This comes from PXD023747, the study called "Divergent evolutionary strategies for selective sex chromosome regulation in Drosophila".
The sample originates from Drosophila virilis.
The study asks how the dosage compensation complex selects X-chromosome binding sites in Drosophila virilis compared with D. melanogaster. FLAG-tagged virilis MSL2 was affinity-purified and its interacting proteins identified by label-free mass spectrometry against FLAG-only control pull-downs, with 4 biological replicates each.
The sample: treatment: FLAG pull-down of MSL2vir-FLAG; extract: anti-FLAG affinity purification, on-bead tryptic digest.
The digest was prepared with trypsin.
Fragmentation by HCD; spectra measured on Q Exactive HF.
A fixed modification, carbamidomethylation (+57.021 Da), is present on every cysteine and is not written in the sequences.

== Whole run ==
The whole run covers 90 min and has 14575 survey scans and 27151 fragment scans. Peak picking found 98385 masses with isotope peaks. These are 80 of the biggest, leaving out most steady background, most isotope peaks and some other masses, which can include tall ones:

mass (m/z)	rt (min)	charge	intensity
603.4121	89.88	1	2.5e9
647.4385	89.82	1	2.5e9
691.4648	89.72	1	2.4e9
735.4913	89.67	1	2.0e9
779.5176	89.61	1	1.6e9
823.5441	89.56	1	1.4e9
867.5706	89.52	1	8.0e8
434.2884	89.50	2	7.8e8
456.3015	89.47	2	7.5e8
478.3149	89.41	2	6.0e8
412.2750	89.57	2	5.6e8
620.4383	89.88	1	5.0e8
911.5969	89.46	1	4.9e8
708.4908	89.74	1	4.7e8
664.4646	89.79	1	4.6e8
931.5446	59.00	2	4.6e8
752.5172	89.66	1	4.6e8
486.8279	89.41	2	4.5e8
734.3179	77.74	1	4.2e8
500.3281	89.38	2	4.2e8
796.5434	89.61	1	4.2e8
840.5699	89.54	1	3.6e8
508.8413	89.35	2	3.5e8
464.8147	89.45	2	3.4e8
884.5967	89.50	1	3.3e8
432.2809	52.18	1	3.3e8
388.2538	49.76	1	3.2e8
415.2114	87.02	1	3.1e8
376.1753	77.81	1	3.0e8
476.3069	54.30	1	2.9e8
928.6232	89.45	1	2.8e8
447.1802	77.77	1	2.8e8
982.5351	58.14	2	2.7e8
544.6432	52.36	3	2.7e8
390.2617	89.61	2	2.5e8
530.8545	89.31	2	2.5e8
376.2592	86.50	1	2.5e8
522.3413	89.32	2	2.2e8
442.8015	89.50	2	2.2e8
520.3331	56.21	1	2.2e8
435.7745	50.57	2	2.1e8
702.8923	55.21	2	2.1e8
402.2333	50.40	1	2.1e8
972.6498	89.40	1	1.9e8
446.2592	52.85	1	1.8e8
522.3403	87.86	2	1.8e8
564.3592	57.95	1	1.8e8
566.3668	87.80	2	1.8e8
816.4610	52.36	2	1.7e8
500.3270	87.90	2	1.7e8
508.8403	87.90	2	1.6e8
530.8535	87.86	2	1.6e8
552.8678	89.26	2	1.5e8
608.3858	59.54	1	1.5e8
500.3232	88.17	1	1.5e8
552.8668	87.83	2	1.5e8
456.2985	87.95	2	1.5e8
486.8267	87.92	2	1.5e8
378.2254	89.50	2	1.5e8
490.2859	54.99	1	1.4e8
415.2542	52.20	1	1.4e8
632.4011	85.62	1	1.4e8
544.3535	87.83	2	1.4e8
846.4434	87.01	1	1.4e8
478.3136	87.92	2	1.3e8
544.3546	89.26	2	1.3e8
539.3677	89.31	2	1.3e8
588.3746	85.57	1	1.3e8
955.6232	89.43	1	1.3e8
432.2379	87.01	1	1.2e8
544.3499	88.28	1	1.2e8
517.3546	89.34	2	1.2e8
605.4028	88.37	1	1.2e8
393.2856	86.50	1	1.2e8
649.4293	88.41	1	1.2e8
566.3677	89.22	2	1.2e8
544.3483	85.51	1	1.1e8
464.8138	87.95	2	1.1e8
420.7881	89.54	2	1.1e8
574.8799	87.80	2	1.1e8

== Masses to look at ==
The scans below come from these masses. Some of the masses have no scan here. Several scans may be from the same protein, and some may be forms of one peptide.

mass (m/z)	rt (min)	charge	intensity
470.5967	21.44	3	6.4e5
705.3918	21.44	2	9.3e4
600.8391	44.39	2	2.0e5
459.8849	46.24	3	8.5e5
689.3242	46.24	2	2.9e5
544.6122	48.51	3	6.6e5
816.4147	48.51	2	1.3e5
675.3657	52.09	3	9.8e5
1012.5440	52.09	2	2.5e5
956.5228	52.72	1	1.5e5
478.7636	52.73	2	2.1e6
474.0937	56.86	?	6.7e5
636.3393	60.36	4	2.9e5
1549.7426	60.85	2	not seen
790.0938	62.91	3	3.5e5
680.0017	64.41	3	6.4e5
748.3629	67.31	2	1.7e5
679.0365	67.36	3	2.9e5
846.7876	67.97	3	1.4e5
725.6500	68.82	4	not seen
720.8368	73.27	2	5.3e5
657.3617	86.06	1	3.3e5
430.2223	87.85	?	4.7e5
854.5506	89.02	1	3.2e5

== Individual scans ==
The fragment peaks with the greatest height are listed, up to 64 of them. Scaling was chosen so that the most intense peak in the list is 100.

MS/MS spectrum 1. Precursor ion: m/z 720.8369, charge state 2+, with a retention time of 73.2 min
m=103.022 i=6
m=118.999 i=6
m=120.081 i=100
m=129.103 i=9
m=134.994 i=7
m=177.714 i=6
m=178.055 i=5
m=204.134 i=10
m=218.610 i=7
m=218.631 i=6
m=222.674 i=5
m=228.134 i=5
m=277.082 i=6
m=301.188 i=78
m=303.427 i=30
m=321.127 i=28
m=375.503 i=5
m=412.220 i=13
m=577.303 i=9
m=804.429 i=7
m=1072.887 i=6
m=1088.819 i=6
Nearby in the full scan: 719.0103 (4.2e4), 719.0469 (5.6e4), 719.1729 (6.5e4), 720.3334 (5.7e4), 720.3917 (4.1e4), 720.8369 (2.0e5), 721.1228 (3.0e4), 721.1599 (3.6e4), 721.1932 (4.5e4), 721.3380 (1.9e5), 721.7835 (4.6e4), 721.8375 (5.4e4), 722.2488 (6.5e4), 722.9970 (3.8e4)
Sequence: (ac)-MFMNANLFEPGK 0.90
Fragment ions: imm F (120.081), y1-H2O (129.103), y2 (204.134), NL internal (228.134), y3 (301.188), b2 (321.127), y4-H2O (412.220), y5 (577.303), y7 (804.429)

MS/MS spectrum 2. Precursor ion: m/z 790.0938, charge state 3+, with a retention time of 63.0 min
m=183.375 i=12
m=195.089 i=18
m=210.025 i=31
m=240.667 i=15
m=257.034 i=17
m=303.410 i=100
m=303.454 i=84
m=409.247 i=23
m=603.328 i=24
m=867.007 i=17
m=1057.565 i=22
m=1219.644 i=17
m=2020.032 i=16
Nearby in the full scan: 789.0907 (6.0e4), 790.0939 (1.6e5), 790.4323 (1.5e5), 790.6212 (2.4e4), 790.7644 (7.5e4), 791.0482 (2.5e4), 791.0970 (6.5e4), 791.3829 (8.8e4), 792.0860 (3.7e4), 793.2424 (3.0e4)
Sequence: GHPPTIPPNSTLVFDVELKAVH 0.60
Fragment ions: b2 (195.089), b6 (603.328), y9 (1057.565)

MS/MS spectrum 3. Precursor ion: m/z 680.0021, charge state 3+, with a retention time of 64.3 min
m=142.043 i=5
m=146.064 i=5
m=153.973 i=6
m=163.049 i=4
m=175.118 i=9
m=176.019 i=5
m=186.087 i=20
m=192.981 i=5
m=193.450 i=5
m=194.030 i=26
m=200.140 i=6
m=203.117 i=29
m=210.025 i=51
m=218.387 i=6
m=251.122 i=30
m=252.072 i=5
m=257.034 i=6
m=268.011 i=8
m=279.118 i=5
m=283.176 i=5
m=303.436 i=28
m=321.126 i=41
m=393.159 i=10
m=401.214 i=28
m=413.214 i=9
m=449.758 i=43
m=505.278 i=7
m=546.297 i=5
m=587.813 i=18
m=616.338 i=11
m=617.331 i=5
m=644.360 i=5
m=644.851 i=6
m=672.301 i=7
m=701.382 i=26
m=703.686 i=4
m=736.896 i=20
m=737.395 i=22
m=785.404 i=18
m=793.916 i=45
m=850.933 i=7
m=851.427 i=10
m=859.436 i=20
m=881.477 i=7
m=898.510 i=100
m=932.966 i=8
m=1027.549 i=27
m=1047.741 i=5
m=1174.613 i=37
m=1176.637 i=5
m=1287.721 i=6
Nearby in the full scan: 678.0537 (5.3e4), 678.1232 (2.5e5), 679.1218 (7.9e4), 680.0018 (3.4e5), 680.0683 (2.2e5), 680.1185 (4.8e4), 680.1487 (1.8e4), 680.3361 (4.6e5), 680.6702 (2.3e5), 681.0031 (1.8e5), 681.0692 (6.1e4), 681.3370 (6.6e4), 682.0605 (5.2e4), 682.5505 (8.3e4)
Compared with scan 1, the neutral mass is about 597.33 Da heavier. The peaks in common include that scan's b2. Shifted by that mass: scan 1's y3 to 898.510 (y8 here), y5 to 1174.613 (y10 here).
Sequence: (ac)-MFMNANLFEPGKSKPER 0.99
Fragment ions: a1 (146.064), y1 (175.118), NA internal (186.087), FM-CO internal (251.122), FM internal (279.118), PGK internal (283.176), b2 (321.126), FMN internal (393.159), y3 (401.214), NANL internal (413.214), y8²⁺ (449.758), y9-H2O²⁺ (505.278), y10²⁺ (587.813), y5 (616.338), y11²⁺ (644.360), y12²⁺ (701.382), y13²⁺ (736.896), y13²⁺ 13C (737.395), y14-NH3²⁺ (785.404), y14²⁺ (793.916), y15-NH3²⁺ (850.933), y15-NH3²⁺ 13C (851.427), y15²⁺ (859.436), y8-NH3 (881.477), y8 (898.510), y16²⁺ (932.966), y9 (1027.549), y10 (1174.613)

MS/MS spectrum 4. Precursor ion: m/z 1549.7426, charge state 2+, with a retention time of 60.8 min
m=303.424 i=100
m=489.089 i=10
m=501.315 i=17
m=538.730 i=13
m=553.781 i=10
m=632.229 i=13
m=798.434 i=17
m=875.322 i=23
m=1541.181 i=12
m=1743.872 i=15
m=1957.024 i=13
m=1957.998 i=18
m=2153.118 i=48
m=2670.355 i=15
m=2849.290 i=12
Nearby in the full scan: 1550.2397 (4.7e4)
Sequence: (ac)-MENQSNEAPVAAAAAAEVSSTTQPAEPTKR 0.60
Fragment ions: y4 (501.315), b5 (632.229), y7 (798.434), b7 (875.322), y17 (1743.872), y20 (1957.024), y22 (2153.118)

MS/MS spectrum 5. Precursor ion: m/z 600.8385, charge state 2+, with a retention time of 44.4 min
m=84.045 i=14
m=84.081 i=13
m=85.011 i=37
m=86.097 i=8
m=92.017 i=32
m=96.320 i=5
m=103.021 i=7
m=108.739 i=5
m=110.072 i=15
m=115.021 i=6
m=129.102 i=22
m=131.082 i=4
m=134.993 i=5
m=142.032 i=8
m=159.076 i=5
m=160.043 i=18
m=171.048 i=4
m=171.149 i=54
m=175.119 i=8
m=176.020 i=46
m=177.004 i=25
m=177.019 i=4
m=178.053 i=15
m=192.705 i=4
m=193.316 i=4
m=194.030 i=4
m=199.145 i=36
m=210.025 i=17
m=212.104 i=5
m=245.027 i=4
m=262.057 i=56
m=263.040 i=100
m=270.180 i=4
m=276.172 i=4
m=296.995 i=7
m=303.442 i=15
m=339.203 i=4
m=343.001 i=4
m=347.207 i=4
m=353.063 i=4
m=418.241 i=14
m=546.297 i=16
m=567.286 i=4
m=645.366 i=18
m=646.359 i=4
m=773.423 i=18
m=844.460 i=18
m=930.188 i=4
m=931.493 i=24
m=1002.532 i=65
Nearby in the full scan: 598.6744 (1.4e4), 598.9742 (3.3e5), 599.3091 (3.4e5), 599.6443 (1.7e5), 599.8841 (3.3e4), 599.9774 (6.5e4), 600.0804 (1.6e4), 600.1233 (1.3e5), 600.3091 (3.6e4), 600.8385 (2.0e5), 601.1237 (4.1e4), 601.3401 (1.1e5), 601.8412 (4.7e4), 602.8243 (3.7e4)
Sequence: VVASAQVQAATR 0.99
Fragment ions: imm Q-NH3 (84.045), a2 (171.149), y1 (175.119), b2 (199.145), b3 (270.180), y2 (276.172), b4-H2O (339.203), y3 (347.207), y4 (418.241), y5 (546.297), y6 (645.366), y7 (773.423), y8 (844.460), y9 (931.493), y10 (1002.532)

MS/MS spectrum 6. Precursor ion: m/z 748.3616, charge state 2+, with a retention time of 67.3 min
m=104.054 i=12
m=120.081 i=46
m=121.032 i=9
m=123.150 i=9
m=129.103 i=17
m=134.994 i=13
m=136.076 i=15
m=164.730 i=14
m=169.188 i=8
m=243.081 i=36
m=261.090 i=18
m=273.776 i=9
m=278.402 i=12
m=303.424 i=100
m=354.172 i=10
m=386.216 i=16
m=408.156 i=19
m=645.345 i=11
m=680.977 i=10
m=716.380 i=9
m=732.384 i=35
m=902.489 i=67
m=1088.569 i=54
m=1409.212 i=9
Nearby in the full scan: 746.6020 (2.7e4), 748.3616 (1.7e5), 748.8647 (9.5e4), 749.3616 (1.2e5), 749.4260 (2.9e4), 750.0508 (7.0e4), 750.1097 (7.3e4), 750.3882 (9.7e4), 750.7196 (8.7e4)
Sequence: (ac)-SMFWGLSMKPNR 0.99
Fragment ions: imm M (104.054), imm F (120.081), b2-H2O (243.081), b2 (261.090), y3 (386.216), b3 (408.156), y5 (645.345), y6 (732.384), y8 (902.489), y9 (1088.569)

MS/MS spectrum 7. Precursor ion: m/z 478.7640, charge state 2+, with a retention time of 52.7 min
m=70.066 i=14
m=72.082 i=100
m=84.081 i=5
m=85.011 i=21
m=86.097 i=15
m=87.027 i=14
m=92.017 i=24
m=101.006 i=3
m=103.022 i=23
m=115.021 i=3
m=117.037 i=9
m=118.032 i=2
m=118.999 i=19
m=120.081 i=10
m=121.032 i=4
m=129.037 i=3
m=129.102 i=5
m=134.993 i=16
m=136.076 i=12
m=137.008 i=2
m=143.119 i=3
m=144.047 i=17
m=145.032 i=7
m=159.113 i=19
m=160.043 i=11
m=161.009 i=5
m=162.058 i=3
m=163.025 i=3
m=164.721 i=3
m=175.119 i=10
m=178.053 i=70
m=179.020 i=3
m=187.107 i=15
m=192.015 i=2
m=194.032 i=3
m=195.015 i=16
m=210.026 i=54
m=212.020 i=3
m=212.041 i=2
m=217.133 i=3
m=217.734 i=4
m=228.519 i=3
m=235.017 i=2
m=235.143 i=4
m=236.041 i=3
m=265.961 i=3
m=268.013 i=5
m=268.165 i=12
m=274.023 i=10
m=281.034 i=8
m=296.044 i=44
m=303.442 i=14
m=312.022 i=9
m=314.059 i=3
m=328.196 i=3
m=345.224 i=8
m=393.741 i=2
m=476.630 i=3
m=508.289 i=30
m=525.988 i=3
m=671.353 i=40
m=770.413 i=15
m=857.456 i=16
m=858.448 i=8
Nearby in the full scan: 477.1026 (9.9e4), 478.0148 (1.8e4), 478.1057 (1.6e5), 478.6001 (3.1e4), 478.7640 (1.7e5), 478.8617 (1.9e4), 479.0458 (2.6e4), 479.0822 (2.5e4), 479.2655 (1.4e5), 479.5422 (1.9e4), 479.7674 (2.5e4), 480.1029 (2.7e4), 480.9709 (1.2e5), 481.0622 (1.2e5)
Sequence: VSVYYIGR 0.99
Fragment ions: imm V (72.082), imm L/I (86.097), imm Y (136.076), a2 (159.113), y1 (175.119), b2 (187.107), b3-H2O (268.165), y3-NH3 (328.196), y3 (345.224), y4 (508.289), y5 (671.353), y6 (770.413), y7 (857.456)

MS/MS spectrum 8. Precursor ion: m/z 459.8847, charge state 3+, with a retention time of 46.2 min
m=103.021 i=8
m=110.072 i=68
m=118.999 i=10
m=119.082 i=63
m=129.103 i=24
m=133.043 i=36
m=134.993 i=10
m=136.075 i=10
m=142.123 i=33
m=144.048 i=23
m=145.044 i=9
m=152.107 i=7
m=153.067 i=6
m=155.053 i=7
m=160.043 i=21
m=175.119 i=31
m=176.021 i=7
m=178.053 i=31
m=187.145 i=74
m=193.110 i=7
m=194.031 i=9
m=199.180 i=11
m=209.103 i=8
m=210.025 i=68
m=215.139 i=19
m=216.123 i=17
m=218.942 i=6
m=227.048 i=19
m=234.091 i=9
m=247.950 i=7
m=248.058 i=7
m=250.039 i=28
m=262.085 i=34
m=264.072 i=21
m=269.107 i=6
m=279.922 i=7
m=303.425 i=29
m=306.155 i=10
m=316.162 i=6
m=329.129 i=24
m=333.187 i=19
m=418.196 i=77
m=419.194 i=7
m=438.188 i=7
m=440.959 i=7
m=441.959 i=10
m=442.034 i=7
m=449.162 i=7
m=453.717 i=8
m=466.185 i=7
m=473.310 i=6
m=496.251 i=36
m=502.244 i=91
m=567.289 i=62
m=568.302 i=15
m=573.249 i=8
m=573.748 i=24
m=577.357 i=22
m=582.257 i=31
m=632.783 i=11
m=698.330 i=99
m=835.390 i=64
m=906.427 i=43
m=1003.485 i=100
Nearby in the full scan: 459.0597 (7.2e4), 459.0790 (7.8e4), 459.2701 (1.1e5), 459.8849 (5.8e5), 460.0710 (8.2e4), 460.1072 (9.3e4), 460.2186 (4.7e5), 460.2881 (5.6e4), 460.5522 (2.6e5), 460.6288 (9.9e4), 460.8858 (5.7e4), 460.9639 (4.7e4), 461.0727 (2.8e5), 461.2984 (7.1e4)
Sequence: ITCPAHMAYGTR 0.99
Fragment ions: imm H (110.072), imm C(cam) (133.043), imm Y (136.075), y1 (175.119), a2 (187.145), AH internal (209.103), b2 (215.139), TC-CO internal (234.091), TC internal (262.085), HM internal (269.107), PAH internal (306.155), y3-NH3 (316.162), CPA internal (329.129), y3 (333.187), y7²⁺ (418.196), y8²⁺ (453.717), CPAH internal (466.185), y4 (496.251), y9²⁺ (502.244), y5 (567.289), y10-H2O²⁺ (573.249), y10-NH3²⁺ (573.748), y10²⁺ (582.257), y11²⁺ (632.783), y6 (698.330), y7 (835.390), y8 (906.427), y9 (1003.485)

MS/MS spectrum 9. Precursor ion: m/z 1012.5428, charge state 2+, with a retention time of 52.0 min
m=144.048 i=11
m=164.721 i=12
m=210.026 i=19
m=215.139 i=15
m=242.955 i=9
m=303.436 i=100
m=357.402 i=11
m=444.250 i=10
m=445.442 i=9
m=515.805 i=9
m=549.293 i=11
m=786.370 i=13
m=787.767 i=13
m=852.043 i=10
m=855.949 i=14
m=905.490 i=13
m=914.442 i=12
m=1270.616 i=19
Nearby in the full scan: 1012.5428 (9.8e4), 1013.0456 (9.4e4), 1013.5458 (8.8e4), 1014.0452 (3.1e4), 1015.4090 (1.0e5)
Sequence: TIVGGVKVQDLQNGNGPEAK 0.90
Fragment ions: b2 (215.139), y4 (444.250), y8 (786.370), y17²⁺ (855.949), y18²⁺ (905.490), y9 (914.442), y12 (1270.616)

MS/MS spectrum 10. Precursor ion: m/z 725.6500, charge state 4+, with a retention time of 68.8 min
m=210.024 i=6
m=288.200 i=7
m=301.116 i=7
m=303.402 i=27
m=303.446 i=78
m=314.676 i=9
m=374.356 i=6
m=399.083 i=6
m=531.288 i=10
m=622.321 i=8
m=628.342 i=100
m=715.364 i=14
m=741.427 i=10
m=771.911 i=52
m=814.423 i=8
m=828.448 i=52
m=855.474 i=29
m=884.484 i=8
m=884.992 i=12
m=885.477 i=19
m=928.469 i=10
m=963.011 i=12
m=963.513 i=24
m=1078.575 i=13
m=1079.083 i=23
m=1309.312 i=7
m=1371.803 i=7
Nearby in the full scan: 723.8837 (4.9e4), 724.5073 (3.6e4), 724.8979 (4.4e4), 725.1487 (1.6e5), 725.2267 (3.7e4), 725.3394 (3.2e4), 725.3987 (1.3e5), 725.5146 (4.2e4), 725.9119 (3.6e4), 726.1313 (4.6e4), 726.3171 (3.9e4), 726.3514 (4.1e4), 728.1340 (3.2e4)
Sequence: WRVDTNSRLDSVLLLSSVNLPGGELR at M+3 0.90
Fragment ions: y2 (288.200), y6²⁺ (314.676), y5 (531.288), b10²⁺ (622.321), y6 (628.342), b12²⁺ (715.364), y7 (741.427), b13²⁺ (771.911), b14²⁺ (828.448), y8 (855.474), b15²⁺ (884.992), b17-H2O²⁺ (963.011), b17-NH3²⁺ (963.513), b19²⁺ (1078.575), b19²⁺ 13C (1079.083)

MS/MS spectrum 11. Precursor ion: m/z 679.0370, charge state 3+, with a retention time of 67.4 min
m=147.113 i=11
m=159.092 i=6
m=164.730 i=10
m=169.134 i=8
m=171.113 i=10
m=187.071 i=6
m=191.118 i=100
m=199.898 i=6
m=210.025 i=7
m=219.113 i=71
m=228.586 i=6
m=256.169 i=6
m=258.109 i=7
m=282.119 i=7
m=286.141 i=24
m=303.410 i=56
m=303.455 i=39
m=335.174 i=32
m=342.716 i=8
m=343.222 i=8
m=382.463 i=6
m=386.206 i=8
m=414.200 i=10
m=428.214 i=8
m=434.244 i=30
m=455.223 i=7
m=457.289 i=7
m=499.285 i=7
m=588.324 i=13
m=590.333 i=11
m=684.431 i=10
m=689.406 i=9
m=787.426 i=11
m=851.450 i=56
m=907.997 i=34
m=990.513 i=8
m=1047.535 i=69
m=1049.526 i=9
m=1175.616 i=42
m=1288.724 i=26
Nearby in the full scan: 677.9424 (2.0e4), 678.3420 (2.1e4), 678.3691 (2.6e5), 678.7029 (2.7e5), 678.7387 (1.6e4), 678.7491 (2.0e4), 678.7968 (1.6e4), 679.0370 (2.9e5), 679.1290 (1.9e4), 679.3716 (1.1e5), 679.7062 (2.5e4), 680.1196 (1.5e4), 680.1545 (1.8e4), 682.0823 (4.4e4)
Sequence: FALGAGEVIKGWDVGVVGMK at M+2 0.99
Fragment ions: y1 (147.113), imm W (159.092), LG internal (171.113), GE internal (187.071), a2 (191.118), b2 (219.113), AGE internal (258.109), GEV internal (286.141), y3 (335.174), y4 (434.244), y11²⁺ (588.324), y6 (590.333), y7 (689.406), y15²⁺ (787.426), y17²⁺ (851.450), y18²⁺ (907.997), y9 (990.513), y10 (1047.535), y11 (1175.616), y12 (1288.724)

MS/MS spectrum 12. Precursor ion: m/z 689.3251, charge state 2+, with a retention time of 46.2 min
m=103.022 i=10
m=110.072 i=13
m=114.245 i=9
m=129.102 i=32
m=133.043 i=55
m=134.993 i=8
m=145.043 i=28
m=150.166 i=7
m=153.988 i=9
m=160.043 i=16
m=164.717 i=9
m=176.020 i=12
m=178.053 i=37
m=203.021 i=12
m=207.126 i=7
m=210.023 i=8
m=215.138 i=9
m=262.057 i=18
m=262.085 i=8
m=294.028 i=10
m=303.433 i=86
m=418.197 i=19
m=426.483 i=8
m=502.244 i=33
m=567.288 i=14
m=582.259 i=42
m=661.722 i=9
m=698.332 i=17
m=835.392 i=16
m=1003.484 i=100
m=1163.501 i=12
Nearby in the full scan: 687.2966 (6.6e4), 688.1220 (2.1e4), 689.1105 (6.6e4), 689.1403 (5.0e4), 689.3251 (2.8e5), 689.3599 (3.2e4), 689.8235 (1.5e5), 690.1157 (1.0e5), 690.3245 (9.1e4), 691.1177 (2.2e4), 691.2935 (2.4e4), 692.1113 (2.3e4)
The same neutral mass as scan 8, in a different charge state and at about the same time. Shared peaks include scan 8's b2, y5, y6, y7, y7²⁺, y9, y9²⁺ and y10²⁺.
Sequence: ITCPAHMAYGTR 0.90
Fragment ions: imm H (110.072), imm C(cam) (133.043), b2 (215.138), TC internal (262.085), y7²⁺ (418.197), y9²⁺ (502.244), y5 (567.288), y10²⁺ (582.259), y6 (698.332), y7 (835.392), y9 (1003.484), y10 (1163.501)

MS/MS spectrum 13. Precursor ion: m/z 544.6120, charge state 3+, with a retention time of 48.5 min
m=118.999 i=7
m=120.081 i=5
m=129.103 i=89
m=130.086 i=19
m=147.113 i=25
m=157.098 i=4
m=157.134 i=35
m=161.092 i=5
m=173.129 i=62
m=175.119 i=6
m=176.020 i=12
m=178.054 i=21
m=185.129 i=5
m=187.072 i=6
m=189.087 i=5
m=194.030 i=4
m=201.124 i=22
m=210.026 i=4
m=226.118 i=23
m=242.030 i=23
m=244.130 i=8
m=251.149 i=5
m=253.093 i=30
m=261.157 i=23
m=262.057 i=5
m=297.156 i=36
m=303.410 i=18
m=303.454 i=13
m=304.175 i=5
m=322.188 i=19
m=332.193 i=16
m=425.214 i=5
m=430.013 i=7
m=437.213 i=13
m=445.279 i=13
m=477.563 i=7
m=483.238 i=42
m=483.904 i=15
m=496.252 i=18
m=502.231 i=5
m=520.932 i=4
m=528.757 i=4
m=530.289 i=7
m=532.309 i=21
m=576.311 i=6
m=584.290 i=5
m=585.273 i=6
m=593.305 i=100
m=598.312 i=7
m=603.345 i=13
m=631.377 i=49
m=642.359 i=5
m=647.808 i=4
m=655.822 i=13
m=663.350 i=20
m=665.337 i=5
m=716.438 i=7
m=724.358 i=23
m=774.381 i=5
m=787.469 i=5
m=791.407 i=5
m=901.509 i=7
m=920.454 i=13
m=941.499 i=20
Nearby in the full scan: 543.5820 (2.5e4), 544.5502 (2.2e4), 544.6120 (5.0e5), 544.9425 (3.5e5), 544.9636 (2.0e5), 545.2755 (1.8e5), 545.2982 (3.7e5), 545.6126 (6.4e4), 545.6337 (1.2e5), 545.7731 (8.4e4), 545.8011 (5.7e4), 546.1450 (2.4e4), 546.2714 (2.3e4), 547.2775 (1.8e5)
Sequence: ALHDFKEQSMLANK 0.99
Fragment ions: imm F (120.081), y1-H2O (129.103), y1-NH3 (130.086), y1 (147.113), a2 (157.134), b2 (185.129), y2-NH3 (244.130), y2 (261.157), b3-H2O (304.175), b3 (322.188), y3 (332.193), b4 (437.213), y4 (445.279), y12³⁺ (483.238), y13³⁺ (520.932), b9²⁺ (528.757), y5 (576.311), b5 (584.290), b10-H2O²⁺ (585.273), y10²⁺ (598.312), y11²⁺ (655.822), y6 (663.350), y12²⁺ (724.358), y7-NH3 (774.381), y7 (791.407), y8 (920.454)

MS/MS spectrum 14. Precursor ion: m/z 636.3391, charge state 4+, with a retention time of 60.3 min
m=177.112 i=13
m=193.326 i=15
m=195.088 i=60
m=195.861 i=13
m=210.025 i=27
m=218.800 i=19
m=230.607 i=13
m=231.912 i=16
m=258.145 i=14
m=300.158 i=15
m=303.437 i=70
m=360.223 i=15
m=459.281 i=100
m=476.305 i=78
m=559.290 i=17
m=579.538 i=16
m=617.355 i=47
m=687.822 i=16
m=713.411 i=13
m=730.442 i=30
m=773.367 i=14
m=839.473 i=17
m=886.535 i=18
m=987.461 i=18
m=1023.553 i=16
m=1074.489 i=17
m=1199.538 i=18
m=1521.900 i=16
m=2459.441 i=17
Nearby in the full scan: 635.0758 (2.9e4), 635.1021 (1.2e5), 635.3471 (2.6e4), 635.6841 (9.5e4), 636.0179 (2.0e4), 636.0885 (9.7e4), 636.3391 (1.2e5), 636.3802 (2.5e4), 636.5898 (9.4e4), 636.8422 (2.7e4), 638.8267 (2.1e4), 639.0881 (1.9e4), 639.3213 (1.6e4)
Sequence: GHGTFVEDENIKASVAGVIEKVNK at M+1 0.90
Fragment ions: b2 (195.088), ASV internal (258.145), y3 (360.223), y5 (617.355), y6-NH3 (713.411), y6 (730.442), y8 (886.535), b11 (1199.538)

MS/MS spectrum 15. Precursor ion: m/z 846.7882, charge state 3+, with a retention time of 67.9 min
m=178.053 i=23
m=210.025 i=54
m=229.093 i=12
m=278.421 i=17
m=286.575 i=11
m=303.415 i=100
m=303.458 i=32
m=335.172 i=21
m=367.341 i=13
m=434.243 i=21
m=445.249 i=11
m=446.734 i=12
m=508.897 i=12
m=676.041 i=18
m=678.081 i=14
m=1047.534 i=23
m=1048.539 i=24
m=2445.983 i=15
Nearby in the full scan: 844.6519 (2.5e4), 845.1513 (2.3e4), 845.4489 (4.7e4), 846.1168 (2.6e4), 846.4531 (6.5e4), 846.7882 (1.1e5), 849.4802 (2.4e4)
Sequence: GNGFKFALGAGEVIKGWDVGVVGMK at M+2 0.60
Fragment ions: b3 (229.093), y3 (335.172), y4 (434.243), b9²⁺ (446.734), y10 (1047.534), y10 13C (1048.539)

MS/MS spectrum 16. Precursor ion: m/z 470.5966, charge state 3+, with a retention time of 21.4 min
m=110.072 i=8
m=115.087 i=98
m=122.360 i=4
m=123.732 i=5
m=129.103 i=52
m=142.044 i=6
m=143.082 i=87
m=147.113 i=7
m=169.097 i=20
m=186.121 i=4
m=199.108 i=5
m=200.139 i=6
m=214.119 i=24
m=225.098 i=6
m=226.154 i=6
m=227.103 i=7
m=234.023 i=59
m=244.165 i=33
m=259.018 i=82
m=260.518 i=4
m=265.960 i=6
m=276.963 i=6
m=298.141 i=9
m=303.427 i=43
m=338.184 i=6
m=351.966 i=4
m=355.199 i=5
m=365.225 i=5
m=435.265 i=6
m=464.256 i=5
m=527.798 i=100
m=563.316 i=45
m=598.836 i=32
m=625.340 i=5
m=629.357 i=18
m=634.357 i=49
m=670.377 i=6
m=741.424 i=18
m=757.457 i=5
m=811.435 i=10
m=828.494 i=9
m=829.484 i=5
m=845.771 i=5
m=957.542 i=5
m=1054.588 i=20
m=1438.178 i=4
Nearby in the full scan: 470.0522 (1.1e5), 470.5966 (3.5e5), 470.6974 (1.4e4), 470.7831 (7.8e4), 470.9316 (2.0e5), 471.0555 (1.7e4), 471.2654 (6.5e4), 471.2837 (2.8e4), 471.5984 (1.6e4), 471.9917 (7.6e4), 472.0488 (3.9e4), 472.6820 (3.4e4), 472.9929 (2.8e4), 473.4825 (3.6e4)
Sequence: AAAAAPEAKKEQPK 0.99
Fragment ions: a2 (115.087), y1-H2O (129.103), b2 (143.082), y1 (147.113), AP internal (169.097), a3 (186.121), PE-CO internal (199.108), AK internal (200.139), b3 (214.119), y2-H2O (226.154), PE internal (227.103), y2 (244.165), APE internal (298.141), b5-H2O (338.184), y3-NH3 (355.199), y9²⁺ (527.798), y10²⁺ (563.316), y11²⁺ (598.836), y5 (629.357), y12²⁺ (634.357), y6 (757.457), y7 (828.494), y8 (957.542), y9 (1054.588)

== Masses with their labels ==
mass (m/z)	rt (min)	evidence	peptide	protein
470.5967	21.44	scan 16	AAAAAPEAKKEQPK	FK506-binding protein (B4MBJ9)
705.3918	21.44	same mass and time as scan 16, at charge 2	AAAAAPEAKKEQPK	FK506-binding protein (B4MBJ9)
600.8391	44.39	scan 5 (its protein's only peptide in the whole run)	VVASAQVQAATR	Uncharacterized protein, isoform B (A0A0Q9W0Y6) (rests on one peptide)
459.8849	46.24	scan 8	ITCPAHMAYGTR	FK506-binding protein (B4MBJ9)
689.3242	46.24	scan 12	ITCPAHMAYGTR	FK506-binding protein (B4MBJ9)
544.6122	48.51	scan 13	ALHDFKEQSMLANK	Methenyltetrahydrofolate synthase domain-containing protein (B4M698)
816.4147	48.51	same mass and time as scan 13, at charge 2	ALHDFKEQSMLANK	Methenyltetrahydrofolate synthase domain-containing protein (B4M698)
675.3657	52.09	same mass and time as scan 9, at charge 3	TIVGGVKVQDLQNGNGPEAK	FK506-binding protein (B4MBJ9)
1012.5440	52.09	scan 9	TIVGGVKVQDLQNGNGPEAK	FK506-binding protein (B4MBJ9)
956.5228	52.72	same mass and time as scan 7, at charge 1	VSVYYIGR	FK506-binding protein (B4MBJ9)
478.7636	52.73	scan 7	VSVYYIGR	FK506-binding protein (B4MBJ9)
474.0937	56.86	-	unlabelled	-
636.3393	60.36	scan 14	GHGTFVEDENIKASVAGVIEKVNK at M+1	Exosome complex component RRP4 (B4LLW4)
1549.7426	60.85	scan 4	(ac)-MENQSNEAPVAAAAAAEVSSTTQPAEPTKR (uncertain)	Methenyltetrahydrofolate synthase domain-containing protein (B4M698), if the peptide is right
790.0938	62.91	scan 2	GHPPTIPPNSTLVFDVELKAVH (uncertain)	FK506-binding protein (B4MBJ9), if the peptide is right
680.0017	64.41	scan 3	(ac)-MFMNANLFEPGKSKPER	Exosome complex component RRP45 (B4LC44)
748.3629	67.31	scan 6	(ac)-SMFWGLSMKPNR	FK506-binding protein (B4MBJ9)
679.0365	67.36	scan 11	FALGAGEVIKGWDVGVVGMK at M+2	FK506-binding protein (B4MBJ9)
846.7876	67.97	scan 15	GNGFKFALGAGEVIKGWDVGVVGMK at M+2 (uncertain)	FK506-binding protein (B4MBJ9), if the peptide is right
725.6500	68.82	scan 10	WRVDTNSRLDSVLLLSSVNLPGGELR at M+3	Exosome complex component RRP4 (B4LLW4)
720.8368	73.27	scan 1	(ac)-MFMNANLFEPGK	Exosome complex component RRP45 (B4LC44)
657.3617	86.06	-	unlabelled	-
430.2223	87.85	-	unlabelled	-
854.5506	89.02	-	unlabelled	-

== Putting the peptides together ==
- Scans 1 and 3: 2 peptides of Exosome complex component RRP45 (Dvir\GJ11305, B4LC44). These scans cover residues 1-17 of its 423 residues.
- Scans 6, 7, 8, 9, 11, 12 and 16: 6 peptides of FK506-binding protein (Dvir\GJ14288, B4MBJ9). These scans cover residues 2-13, 225-238, 250-269, 274-281, 300-319 and 326-337 of its 359 residues. Scans 2 and 15 may belong here too.
- Scans 10 and 14: 2 peptides of Exosome complex component RRP4 (Dvir\GJ20003, B4LLW4). These scans cover residues 45-68 and 99-124 of its 300 residues.